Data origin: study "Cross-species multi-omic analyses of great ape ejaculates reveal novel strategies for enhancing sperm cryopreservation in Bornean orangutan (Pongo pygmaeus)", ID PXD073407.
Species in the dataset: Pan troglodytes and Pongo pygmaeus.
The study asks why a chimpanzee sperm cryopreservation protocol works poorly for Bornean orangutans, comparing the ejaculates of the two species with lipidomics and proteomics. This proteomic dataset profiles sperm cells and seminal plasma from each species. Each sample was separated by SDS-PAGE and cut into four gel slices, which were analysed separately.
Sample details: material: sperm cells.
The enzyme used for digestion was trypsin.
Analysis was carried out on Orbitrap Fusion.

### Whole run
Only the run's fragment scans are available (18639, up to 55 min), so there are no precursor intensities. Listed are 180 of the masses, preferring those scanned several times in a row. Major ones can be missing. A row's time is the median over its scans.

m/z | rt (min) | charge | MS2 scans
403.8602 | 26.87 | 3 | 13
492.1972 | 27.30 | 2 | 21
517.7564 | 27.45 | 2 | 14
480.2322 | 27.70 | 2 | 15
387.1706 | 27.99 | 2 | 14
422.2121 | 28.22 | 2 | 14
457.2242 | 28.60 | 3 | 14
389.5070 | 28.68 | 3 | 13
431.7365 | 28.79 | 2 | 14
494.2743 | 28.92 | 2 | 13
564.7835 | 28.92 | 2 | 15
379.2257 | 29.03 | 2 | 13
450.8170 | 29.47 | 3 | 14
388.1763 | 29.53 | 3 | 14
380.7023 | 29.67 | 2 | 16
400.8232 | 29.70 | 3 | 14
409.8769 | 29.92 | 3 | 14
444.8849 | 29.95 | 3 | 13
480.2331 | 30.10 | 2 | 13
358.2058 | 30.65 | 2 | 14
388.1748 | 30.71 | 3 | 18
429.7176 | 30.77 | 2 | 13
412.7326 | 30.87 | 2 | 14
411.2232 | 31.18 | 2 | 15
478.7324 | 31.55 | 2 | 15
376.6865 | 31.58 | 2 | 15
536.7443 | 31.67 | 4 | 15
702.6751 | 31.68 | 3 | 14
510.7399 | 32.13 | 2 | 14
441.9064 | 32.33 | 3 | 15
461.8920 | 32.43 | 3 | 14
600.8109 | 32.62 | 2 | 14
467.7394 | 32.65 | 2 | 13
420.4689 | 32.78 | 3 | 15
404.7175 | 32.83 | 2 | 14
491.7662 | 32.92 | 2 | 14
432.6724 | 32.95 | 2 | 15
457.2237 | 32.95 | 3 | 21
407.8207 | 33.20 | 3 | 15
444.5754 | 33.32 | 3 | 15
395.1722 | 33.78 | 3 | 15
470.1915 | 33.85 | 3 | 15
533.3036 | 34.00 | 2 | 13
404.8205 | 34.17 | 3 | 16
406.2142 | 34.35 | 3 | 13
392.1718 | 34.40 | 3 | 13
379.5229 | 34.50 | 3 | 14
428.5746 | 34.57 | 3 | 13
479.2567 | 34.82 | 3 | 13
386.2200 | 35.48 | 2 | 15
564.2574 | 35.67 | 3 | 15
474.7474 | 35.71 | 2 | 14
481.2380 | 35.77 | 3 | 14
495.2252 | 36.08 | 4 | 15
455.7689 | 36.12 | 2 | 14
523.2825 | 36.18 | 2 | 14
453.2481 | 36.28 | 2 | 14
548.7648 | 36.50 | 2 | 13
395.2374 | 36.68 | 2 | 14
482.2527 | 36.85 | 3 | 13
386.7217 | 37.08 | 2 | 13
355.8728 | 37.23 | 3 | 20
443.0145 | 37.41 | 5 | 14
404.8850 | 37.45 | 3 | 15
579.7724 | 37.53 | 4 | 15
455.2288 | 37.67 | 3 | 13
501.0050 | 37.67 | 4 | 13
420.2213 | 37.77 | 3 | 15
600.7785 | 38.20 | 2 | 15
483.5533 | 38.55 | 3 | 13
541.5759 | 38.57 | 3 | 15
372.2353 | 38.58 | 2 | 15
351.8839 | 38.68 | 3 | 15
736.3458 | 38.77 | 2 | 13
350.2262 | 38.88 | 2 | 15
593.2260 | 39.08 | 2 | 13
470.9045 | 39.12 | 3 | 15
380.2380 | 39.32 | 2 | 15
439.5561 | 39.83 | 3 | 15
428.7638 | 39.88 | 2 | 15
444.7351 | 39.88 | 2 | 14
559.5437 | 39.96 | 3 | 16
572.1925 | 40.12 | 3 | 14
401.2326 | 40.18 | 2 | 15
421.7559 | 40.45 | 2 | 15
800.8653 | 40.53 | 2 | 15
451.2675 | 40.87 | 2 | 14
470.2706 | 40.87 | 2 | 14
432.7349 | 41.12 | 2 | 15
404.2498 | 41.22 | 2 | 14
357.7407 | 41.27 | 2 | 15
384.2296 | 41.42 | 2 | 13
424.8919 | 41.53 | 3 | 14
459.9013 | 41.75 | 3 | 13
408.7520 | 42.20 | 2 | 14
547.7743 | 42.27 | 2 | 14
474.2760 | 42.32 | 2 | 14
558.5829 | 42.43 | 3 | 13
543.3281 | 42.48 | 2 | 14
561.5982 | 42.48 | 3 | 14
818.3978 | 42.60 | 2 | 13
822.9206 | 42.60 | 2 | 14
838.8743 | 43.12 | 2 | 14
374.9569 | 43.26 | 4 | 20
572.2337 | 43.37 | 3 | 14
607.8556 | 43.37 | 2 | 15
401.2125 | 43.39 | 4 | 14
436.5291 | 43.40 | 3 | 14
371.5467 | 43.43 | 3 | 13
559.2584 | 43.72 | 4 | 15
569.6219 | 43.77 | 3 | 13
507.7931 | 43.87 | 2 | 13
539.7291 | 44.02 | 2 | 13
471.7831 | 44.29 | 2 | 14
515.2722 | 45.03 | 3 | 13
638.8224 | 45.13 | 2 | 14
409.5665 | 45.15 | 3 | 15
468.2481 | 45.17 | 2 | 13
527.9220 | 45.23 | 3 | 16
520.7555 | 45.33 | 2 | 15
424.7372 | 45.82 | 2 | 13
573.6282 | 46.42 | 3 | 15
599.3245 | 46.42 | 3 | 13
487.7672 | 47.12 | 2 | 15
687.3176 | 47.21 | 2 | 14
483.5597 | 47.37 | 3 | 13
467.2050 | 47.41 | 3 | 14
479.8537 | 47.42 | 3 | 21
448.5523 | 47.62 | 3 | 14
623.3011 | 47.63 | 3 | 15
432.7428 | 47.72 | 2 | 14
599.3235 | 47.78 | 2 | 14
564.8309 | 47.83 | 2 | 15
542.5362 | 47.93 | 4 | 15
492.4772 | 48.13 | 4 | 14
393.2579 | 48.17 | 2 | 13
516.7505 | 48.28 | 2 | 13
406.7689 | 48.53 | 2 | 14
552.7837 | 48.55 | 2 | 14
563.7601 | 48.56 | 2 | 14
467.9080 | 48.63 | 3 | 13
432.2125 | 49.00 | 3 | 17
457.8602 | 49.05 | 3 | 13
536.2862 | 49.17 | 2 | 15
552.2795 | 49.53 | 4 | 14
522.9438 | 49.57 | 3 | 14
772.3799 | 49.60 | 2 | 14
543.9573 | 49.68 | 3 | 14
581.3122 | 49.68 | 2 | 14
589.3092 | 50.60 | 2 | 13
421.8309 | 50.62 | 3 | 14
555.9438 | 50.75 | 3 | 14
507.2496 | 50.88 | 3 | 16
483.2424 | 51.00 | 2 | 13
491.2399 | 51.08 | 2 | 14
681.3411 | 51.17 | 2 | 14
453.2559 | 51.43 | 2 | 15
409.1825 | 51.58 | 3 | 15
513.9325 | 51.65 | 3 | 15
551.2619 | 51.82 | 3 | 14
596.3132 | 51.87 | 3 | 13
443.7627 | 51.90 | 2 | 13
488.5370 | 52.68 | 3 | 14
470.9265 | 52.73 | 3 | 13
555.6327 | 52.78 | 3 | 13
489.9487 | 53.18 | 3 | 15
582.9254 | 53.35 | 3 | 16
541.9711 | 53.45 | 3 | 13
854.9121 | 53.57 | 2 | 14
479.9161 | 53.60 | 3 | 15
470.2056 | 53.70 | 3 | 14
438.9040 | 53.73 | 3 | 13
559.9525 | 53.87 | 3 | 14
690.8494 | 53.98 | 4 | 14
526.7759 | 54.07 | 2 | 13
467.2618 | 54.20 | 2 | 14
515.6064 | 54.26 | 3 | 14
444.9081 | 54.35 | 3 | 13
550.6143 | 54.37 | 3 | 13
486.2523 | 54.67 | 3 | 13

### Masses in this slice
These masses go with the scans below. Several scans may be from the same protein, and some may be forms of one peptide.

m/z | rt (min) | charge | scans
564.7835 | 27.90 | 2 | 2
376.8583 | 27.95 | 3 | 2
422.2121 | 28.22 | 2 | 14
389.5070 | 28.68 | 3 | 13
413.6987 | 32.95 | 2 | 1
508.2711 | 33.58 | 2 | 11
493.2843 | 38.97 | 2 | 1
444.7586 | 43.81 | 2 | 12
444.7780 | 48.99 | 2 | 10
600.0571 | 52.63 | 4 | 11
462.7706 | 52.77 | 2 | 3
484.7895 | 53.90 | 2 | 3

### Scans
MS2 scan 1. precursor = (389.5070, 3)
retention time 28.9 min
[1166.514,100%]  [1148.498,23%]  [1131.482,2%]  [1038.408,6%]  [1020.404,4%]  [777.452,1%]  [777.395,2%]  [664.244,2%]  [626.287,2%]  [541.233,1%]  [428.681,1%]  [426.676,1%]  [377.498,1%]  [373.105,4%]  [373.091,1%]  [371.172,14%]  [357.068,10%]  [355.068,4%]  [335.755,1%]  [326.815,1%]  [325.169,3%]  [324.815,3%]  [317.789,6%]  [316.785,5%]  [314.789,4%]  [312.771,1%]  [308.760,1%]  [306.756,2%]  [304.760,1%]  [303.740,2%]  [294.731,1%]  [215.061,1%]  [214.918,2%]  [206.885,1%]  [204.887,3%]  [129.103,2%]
Fragment ions: none made
Hits: none found

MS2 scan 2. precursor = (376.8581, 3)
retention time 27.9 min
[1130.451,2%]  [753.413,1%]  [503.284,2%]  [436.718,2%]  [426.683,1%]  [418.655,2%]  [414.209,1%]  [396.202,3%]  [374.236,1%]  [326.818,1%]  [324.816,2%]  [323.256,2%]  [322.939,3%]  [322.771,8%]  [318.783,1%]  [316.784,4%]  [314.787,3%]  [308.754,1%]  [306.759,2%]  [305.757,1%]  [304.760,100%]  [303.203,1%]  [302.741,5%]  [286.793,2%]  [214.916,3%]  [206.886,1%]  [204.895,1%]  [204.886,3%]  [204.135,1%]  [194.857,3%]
Fragment ions: 204.14: y2 | 303.20: y3 | 503.28: y5 | 414.21: b3 | 396.20: b3-H2O
Hits:
- ERQPDEAVGK [90%]
From: AKAP4 isoform 1 (CK820_G0047716, A0A2J8JH75)

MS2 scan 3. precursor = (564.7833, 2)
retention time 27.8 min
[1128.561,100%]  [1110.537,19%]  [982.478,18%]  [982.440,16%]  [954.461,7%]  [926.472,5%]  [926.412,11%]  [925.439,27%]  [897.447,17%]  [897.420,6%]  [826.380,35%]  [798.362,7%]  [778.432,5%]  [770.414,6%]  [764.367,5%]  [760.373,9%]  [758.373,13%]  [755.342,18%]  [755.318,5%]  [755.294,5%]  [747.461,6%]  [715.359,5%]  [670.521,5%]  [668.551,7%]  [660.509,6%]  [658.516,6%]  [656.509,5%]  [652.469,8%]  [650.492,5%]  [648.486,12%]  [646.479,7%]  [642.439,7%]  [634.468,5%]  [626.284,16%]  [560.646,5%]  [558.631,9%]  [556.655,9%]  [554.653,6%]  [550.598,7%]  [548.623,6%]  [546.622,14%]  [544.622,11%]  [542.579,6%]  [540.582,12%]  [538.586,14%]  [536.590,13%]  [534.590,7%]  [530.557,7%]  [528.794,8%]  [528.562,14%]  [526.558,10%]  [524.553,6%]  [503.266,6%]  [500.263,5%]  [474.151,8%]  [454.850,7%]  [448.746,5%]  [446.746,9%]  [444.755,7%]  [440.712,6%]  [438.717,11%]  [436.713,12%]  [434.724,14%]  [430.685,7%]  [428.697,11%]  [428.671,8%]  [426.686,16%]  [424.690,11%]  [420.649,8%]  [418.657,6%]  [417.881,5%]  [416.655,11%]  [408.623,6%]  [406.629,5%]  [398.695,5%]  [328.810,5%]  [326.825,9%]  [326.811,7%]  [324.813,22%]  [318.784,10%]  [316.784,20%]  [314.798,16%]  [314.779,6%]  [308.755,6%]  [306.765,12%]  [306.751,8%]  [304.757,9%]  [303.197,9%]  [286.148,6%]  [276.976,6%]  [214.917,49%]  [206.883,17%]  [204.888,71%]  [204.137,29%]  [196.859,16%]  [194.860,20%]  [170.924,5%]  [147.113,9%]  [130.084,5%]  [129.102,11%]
Fragment ions: 147.11: y1 | 204.14: y2 | 303.20: y3 | 715.36: y7 | 500.26: y9++ | 286.15: b2 | 626.28: b5 | 755.34: b6 | 826.38: b7 | 925.44: b8 | 982.44: b9 | 129.10: y1-H2O | 130.08: y1-NH3 | 982.48: y9-NH3 | 954.46: a9 | 1128.56: p
Hits:
- ERQPDEAVGK [99%]
From: AKAP4 isoform 1 (CK820_G0047716, A0A2J8JH75)

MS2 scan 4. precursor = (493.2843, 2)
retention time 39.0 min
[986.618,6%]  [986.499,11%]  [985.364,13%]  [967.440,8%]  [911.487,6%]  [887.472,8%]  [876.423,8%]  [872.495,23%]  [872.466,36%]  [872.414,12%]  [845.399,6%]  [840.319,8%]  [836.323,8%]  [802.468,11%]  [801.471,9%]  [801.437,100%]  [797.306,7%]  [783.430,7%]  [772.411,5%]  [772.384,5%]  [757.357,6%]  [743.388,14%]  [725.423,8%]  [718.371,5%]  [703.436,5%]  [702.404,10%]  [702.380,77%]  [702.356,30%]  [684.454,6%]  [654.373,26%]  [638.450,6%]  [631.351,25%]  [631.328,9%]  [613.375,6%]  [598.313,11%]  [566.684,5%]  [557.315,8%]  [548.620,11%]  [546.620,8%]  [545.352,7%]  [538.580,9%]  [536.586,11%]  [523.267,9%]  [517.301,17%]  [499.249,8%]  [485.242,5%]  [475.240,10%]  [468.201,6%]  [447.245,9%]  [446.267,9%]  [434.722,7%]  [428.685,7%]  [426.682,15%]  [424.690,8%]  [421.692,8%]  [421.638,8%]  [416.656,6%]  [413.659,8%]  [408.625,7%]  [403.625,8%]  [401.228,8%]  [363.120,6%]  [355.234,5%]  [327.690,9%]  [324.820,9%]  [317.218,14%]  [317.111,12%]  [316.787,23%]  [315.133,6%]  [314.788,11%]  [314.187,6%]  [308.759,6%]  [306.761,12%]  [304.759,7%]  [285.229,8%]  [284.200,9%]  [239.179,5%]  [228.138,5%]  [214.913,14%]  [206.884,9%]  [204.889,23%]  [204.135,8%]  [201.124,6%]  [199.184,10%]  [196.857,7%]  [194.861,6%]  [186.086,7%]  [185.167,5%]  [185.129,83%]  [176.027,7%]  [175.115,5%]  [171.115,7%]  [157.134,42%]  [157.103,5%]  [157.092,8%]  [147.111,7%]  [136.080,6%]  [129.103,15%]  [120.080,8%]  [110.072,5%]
Fragment ions: 147.11: y1 | 204.14: y2 | 317.22: y3 | 446.27: y4 | 517.30: y5 | 631.35: y6 | 702.38: y7 | 801.44: y8 | 401.23: y8++ | 872.50: y9 | 185.13: b2 | 284.20: b3 | 355.23: b4 | 129.10: y1-H2O | 783.43: y8-H2O | 157.13: a2 | 315.13: int NAE
Hits:
- LAVANAELGK [99%]
From: DNAH8 isoform 1 (CK820_G0007136, A0A2J8NZF7)

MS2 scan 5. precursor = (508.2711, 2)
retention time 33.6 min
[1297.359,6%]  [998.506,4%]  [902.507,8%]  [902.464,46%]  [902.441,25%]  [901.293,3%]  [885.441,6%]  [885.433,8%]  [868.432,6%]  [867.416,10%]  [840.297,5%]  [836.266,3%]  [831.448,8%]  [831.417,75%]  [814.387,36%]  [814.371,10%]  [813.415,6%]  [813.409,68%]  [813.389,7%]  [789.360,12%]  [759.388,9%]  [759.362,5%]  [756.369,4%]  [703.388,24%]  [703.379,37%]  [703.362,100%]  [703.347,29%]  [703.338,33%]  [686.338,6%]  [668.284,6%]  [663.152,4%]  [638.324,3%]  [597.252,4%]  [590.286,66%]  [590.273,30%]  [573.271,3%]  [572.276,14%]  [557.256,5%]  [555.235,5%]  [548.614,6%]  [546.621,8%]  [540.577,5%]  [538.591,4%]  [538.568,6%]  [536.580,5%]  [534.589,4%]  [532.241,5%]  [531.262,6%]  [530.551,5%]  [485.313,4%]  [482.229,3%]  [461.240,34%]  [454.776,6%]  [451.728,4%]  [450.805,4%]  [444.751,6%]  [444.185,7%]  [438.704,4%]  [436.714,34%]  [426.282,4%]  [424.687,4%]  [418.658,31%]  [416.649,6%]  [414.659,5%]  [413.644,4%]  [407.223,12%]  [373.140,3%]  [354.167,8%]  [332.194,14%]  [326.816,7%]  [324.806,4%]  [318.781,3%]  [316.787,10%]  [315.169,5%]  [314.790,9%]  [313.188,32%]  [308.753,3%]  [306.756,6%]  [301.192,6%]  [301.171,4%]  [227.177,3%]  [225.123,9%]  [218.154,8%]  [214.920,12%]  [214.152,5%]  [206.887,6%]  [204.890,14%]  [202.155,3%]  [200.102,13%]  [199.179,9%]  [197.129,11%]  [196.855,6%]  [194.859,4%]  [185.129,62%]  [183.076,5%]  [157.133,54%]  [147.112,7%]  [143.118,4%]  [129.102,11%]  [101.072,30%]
Fragment ions: 147.11: y1 | 218.15: y2 | 332.19: y3 | 461.24: y4 | 590.27: y5 | 703.36: y6 | 831.42: y7 | 902.46: y8 | 451.73: y8++ | 185.13: b2 | 313.19: b3 | 129.10: y1-H2O | 315.17: y3-NH3 | 572.28: y5-H2O | 686.34: y6-NH3 | 813.41: y7-H2O | 814.39: y7-NH3 | 885.43: y8-NH3 | 157.13: a2 | 200.10: int AQ | 101.07: imm(Q)
Hits:
- LAQLEENAK [99%]
From: Calcium-binding tyrosine phosphorylation-regulated protein (CABYR, A0A6D2Y3N8)

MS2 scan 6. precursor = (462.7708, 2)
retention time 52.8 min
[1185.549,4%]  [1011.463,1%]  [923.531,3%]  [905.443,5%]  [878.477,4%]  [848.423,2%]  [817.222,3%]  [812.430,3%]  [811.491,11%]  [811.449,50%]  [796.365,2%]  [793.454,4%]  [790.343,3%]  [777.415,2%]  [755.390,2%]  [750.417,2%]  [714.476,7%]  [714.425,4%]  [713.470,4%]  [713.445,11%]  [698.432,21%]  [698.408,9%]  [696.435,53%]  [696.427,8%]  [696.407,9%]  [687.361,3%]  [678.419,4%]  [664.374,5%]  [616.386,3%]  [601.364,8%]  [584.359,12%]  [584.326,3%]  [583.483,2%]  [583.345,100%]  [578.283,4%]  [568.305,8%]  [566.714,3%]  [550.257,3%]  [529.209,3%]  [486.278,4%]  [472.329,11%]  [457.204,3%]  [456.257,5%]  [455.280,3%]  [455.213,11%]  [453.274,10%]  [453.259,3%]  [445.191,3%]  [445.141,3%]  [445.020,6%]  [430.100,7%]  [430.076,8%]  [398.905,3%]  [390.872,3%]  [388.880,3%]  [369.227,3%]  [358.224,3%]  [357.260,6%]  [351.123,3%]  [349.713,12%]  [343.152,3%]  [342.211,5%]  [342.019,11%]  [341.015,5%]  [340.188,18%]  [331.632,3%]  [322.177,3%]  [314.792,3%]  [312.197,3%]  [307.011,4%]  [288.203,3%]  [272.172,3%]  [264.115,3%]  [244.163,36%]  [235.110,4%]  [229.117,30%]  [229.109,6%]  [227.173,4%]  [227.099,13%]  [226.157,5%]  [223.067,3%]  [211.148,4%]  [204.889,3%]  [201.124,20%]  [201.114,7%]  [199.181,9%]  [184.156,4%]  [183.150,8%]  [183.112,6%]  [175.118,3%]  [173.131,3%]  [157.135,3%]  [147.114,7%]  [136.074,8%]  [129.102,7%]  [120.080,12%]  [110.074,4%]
Fragment ions: 147.11: y1 | 244.16: y2 | 583.35: y5 | 696.43: y6 | 811.45: y7 | 229.12: b2 | 568.31: b5 | 129.10: y1-H2O | 678.42: y6-H2O | 793.45: y7-H2O | 201.12: a2 | 322.18: int LPE-H2O | 340.19: int LPE | 455.21: int DLPE
Hits:
- LDLPEIPK [95%]
From: DNAH8 isoform 1 (CK820_G0007136, A0A2J8NZF7)

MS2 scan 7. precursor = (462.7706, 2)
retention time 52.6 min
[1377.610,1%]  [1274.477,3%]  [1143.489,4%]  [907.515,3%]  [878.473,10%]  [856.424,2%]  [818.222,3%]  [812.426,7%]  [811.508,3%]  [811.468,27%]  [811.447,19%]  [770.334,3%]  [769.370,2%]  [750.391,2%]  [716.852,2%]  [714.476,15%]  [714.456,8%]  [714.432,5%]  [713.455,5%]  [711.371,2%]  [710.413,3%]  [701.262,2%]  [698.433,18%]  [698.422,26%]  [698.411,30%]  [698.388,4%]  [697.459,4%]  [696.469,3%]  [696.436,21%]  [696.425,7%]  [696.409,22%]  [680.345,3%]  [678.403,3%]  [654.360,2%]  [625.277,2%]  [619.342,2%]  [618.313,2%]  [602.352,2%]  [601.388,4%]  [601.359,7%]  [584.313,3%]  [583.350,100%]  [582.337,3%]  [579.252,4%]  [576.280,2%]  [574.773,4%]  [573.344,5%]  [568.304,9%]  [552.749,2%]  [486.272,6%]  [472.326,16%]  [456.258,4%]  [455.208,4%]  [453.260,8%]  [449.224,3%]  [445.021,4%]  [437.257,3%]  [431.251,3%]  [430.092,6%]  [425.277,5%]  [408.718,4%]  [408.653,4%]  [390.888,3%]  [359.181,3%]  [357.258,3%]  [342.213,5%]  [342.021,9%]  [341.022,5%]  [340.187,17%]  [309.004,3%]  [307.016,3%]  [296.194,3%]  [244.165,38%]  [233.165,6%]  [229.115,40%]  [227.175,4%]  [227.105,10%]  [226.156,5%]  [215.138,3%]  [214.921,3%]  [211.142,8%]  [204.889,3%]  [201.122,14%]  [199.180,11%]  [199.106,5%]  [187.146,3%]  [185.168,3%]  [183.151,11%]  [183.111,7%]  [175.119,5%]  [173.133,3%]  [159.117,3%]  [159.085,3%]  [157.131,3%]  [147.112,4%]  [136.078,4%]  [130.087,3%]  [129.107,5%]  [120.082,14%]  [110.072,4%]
The same precursor as scan 6 and at about the same time. Recurring here: that scan's b2, b5, y1, y2, y5, y6 and y7.
Fragment ions: 147.11: y1 | 244.17: y2 | 583.35: y5 | 696.43: y6 | 811.45: y7 | 229.12: b2 | 568.30: b5 | 130.09: y1-NH3 | 226.16: y2-H2O | 201.12: a2 | 340.19: int LPE | 455.21: int DLPE
Hits:
- LDLPEIPK [99%]
From: DNAH8 isoform 1 (CK820_G0007136, A0A2J8NZF7)

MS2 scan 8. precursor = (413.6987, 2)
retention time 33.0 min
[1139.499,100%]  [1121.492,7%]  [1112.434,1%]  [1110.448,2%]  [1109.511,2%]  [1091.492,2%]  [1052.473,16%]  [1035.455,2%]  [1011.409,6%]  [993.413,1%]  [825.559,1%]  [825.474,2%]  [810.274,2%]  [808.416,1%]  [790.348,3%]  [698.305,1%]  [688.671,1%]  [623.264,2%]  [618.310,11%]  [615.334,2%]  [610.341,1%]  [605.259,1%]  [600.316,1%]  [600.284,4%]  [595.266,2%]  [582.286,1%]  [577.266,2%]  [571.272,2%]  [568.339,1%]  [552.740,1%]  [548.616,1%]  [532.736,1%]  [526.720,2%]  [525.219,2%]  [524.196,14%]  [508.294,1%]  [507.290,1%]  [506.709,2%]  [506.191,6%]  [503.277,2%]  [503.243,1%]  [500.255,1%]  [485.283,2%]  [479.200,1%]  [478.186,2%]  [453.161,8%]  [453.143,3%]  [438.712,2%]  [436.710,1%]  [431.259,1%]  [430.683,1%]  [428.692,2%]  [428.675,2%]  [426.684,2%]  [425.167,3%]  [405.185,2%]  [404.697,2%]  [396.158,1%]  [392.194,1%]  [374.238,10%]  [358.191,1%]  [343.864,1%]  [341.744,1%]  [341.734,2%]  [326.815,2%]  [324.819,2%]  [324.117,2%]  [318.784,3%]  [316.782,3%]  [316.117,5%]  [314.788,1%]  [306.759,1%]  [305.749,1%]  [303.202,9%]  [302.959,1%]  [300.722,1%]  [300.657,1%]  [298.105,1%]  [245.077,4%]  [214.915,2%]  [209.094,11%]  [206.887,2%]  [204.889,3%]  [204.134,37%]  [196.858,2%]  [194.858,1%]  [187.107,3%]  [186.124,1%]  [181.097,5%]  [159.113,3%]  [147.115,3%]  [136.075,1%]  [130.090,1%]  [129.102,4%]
Against scan 3, the neutral mass is about 302.17 Da lighter. The peaks in common include that scan's y1, y2 and y3. Moved by the same mass: scan 3's b5 to 324.12 (b3 here), b6 to 453.16 (b4 here), b8 to 623.26 (b6 here).
Fragment ions: 147.12: y1 | 204.13: y2 | 303.20: y3 | 374.24: y4 | 503.28: y5 | 618.31: y6 | 358.19: y7++ | 209.09: b2 | 324.12: b3 | 453.16: b4 | 524.20: b5 | 623.26: b6 | 129.10: y1-H2O | 186.12: y2-H2O | 187.11: y2-NH3 | 300.66: y6-H2O++ | 506.19: b5-H2O | 605.26: b6-H2O | 181.10: a2 | 425.17: a4 | 404.70: p-H2O++ | 405.19: p-NH3++
Hits:
- [-17.0265]-QPDEAVGK [99%]
From: AKAP4 isoform 1 (CK820_G0047716, A0A2J8JH75)

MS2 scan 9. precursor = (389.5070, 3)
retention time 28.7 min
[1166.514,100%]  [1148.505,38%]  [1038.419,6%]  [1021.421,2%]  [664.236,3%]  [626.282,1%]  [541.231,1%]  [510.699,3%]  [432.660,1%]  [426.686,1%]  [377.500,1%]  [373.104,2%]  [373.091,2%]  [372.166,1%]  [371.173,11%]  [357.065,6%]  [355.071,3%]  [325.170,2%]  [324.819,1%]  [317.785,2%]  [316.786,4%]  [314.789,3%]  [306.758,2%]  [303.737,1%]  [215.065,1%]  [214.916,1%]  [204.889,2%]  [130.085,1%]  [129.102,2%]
Fragment ions: 541.23: y5 | 626.28: b5 | 432.66: b7++ | 510.70: b9++ | 129.10: y1-H2O | 130.09: y1-NH3 | 1166.51: p
Hits:
- ERQPDEAVGK and a calcium ion in place of two protons (+37.947 Da), position not fixed by the fragments [40%]
From: AKAP4 isoform 1 (CK820_G0047716, A0A2J8JH75), if the peptide is right

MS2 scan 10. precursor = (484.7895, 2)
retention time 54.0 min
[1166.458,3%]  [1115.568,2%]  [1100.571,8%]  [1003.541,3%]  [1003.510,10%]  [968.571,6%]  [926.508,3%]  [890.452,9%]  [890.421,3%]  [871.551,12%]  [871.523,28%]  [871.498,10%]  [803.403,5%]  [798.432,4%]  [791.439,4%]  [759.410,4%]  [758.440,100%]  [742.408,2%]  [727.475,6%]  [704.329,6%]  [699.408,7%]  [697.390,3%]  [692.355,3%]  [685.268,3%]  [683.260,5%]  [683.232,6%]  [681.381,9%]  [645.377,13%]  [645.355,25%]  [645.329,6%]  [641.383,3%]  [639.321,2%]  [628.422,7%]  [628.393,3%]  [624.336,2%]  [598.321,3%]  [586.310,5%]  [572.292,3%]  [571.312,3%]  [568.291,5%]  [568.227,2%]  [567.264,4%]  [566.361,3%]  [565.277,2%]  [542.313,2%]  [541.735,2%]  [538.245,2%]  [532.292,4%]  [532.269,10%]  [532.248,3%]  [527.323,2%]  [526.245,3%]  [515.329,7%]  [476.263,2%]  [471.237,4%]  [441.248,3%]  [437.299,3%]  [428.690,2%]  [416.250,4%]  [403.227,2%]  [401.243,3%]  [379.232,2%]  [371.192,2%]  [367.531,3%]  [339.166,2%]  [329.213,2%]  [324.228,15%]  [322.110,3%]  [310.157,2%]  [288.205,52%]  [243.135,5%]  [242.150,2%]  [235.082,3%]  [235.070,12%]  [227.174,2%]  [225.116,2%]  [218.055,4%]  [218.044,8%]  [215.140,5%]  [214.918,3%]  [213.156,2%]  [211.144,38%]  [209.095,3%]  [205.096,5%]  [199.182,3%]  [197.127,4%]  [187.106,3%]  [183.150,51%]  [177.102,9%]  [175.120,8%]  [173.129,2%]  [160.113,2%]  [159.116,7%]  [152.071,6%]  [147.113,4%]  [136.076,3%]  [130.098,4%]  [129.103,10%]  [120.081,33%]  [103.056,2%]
Fragment ions: 175.12: y1 | 288.21: y2 | 403.23: y3 | 532.27: y4 | 645.36: y5 | 758.44: y6 | 871.52: y7 | 211.14: b2 | 324.23: b3 | 566.36: b5 | 681.38: b6 | 183.15: a2 | 968.57: p | 199.18: int LL-CO | 215.14: int IE-CO | 227.17: int LL | 243.14: int IE
Hits:
- PLLIEDIR [99%]
From: DNAH8 isoform 1 (CK820_G0007136, A0A2J8NZF7)

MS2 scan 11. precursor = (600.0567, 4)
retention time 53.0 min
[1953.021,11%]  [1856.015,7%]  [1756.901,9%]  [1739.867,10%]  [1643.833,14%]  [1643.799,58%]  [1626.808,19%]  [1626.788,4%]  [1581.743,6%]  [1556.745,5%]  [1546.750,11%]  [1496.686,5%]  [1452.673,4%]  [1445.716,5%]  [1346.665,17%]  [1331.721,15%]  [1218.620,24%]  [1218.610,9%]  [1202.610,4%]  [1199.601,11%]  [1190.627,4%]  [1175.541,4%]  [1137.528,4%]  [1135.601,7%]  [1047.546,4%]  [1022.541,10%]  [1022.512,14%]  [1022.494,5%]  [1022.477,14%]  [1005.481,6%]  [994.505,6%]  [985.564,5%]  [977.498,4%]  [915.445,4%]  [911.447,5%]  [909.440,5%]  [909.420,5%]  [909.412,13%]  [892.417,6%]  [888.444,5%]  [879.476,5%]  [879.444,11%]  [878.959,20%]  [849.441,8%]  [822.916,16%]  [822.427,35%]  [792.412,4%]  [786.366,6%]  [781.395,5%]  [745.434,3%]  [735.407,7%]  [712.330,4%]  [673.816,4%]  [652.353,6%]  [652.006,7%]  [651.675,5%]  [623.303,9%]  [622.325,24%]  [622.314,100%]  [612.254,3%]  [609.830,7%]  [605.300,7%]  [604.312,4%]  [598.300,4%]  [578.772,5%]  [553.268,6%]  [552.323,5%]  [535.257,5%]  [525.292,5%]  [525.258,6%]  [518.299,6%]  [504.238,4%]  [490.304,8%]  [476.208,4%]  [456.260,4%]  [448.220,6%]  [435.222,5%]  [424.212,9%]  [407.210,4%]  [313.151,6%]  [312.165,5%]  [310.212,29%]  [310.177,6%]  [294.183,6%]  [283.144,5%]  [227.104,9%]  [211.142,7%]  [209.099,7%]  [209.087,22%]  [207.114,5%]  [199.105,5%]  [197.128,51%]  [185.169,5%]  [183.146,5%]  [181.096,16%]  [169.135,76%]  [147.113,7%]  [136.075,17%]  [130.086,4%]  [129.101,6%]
Fragment ions: 147.11: y1 | 310.18: y2 | 424.21: y3 | 525.26: y4 | 622.33: y5 | 735.41: y6 | 792.41: y7 | 849.44: y8 | 227.10: b2 | 652.35: b11++ | 888.44: b16++ | 129.10: y1-H2O | 130.09: y1-NH3 | 604.31: y5-H2O | 605.30: y5-NH3 | 209.09: b2-H2O | 518.30: b5-H2O | 822.92: b15-H2O++ | 879.44: b16-H2O++ | 199.11: a2 | 136.08: imm(Y)
Hits:
- EPIPVLPTVH[+57.0215]YNMGGIPTNYK [30%]
- EPIPVLPTVHYNM[+57.0215]GGIPTNYK [25%]
The site of the modification is ambiguous.
From: Succinate dehydrogenase [ubiquinone] flavoprotein subunit, mitochondrial (SDHA, K7BP66), if the peptide is right

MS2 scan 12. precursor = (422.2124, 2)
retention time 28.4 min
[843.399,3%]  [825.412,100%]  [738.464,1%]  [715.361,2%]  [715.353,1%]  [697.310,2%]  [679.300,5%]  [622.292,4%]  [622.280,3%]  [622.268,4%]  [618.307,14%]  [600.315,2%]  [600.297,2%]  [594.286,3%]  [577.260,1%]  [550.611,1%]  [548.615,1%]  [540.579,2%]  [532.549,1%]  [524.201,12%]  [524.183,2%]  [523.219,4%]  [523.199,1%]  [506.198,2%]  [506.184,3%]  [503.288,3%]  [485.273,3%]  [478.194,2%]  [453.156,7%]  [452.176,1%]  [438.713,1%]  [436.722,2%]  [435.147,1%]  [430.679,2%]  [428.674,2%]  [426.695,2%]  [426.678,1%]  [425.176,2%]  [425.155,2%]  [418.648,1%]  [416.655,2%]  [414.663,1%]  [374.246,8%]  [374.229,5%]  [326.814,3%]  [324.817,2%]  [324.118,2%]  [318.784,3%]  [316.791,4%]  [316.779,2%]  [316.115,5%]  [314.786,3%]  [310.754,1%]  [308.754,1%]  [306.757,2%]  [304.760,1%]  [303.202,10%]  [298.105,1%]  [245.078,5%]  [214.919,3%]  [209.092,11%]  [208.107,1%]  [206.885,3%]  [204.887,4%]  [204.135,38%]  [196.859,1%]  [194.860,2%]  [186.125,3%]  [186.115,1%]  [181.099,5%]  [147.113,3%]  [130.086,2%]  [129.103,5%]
Relative to scan 8, this peptide measures about 17.03 Da heavier. Recurring here: scan 8's y1, y2, y3, y4, y5 and y6.
Fragment ions: 147.11: y1 | 204.14: y2 | 303.20: y3 | 374.25: y4 | 503.29: y5 | 618.31: y6 | 715.36: y7 | 697.31: b7 | 129.10: y1-H2O | 130.09: y1-NH3 | 186.13: y2-H2O | 485.27: y5-H2O | 600.30: y6-H2O | 208.11: b2-H2O | 209.09: b2-NH3 | 324.12: b3-NH3 | 452.18: b4-H2O | 453.16: b4-NH3 | 523.22: b5-H2O | 524.20: b5-NH3 | 622.28: b6-H2O | 679.30: b7-H2O | 298.11: int DEA-H2O | 316.12: int DEA
Hits:
- QPDEAVGK [99%]
From: AKAP4 isoform 1 (CK820_G0047716, A0A2J8JH75)

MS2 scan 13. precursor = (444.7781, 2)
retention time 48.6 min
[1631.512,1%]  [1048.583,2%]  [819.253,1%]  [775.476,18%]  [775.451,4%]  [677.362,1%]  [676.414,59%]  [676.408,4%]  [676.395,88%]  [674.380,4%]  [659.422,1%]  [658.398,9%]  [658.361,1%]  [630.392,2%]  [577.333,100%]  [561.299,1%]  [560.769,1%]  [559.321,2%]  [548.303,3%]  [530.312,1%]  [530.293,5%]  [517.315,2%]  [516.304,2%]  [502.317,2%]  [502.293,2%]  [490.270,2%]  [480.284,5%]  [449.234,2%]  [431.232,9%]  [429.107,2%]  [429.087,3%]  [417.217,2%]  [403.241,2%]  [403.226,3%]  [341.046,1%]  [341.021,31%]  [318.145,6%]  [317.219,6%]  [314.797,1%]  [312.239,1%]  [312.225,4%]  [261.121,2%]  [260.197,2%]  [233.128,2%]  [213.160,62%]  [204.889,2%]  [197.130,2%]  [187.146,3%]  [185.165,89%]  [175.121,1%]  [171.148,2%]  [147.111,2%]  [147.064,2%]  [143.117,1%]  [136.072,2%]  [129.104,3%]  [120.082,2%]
Fragment ions: 147.11: y1 | 260.20: y2 | 317.22: y3 | 480.28: y4 | 577.33: y5 | 676.41: y6 | 775.48: y7 | 213.16: b2 | 312.23: b3 | 129.10: y1-H2O | 185.17: a2 | 197.13: int VP | 233.13: int PY-CO | 261.12: int PY | 318.15: int PYG | 431.23: int PYGL
Hits:
- LVVPYGLK [99%]
From: Calcium-binding tyrosine phosphorylation-regulated protein (CABYR, A0A6D2Y3N8)

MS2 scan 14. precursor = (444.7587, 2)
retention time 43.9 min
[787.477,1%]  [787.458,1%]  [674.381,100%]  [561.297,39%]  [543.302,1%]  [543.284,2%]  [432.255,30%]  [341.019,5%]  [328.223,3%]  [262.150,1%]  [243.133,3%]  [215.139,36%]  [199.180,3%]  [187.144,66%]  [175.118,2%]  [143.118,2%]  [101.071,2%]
Fragment ions: 175.12: y1 | 262.15: y2 | 432.26: y4 | 561.30: y5 | 674.38: y6 | 787.46: y7 | 215.14: b2 | 328.22: b3 | 543.28: y5-H2O | 187.14: a2 | 243.13: int LE
Hits:
- TLLEGISR [99%]
From: Calcium-binding tyrosine phosphorylation-regulated protein (CABYR, A0A6D2Y3N8)

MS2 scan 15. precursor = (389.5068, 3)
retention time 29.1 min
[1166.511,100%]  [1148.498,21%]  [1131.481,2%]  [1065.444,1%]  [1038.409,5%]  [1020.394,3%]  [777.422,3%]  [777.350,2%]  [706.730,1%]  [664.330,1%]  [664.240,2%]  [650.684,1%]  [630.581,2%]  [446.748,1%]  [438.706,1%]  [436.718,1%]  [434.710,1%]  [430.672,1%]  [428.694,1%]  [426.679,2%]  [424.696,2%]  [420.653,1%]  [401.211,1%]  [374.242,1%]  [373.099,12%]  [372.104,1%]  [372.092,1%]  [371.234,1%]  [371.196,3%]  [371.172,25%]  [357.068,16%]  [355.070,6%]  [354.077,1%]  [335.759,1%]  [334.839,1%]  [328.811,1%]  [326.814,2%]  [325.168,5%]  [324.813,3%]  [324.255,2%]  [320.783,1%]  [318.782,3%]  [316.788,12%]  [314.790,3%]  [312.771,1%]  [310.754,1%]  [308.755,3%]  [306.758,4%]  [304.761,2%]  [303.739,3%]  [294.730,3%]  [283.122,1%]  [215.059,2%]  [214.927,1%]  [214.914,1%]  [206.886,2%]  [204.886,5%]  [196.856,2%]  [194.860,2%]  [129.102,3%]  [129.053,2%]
Fragment ions: 374.24: y4 | 664.24: b5 | 1020.39: b9 | 129.10: y1-H2O | 1166.51: p
Hits:
- ERQPDEAVGK and a calcium ion in place of two protons (+37.947 Da), position not fixed by the fragments [30%]
From: AKAP4 isoform 1 (CK820_G0047716, A0A2J8JH75), if the peptide is right

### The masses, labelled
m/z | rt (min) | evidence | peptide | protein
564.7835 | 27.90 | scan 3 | ERQPDEAVGK | AKAP4 isoform 1 (A0A2J8JH75)
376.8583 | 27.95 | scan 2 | ERQPDEAVGK | AKAP4 isoform 1 (A0A2J8JH75)
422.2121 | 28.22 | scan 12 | QPDEAVGK | AKAP4 isoform 1 (A0A2J8JH75)
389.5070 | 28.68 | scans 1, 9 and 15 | ERQPDEAVGK with a calcium ion in place of two protons (+37.947 Da); the site is not settled (only a guess) | AKAP4 isoform 1 (A0A2J8JH75), if the peptide is right
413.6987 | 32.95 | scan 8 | [-17.0265]-QPDEAVGK | AKAP4 isoform 1 (A0A2J8JH75)
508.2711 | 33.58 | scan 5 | LAQLEENAK | CABYR
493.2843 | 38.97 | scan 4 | LAVANAELGK | DNAH8 isoform 1 (A0A2J8NZF7)
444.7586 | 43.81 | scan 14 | TLLEGISR | CABYR
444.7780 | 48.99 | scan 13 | LVVPYGLK | CABYR
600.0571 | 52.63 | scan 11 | EPIPVLPTVH[+57.0215]YNMGGIPTNYK (only a guess) | SDHA, if the peptide is right
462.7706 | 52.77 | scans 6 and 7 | LDLPEIPK | DNAH8 isoform 1 (A0A2J8NZF7)
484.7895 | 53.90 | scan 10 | PLLIEDIR | DNAH8 isoform 1 (A0A2J8NZF7)

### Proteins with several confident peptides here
- Scans 2, 3, 8 and 12: 2 peptides of AKAP4 isoform 1 (CK820_G0047716, A0A2J8JH75). These scans cover residues 831-840 of its 854 residues. Scans 9 and 15 may belong here too.
- Scans 4, 6, 7 and 10: 3 peptides of DNAH8 isoform 1 (CK820_G0007136, A0A2J8NZF7). These scans cover residues 2598-2605, 3518-3527 and 3728-3735 of its 4707 residues.
- Scans 5, 13 and 14: 3 peptides of Calcium-binding tyrosine phosphorylation-regulated protein (CABYR, A0A6D2Y3N8). These scans cover residues 8-23 and 365-373 of its 493 residues.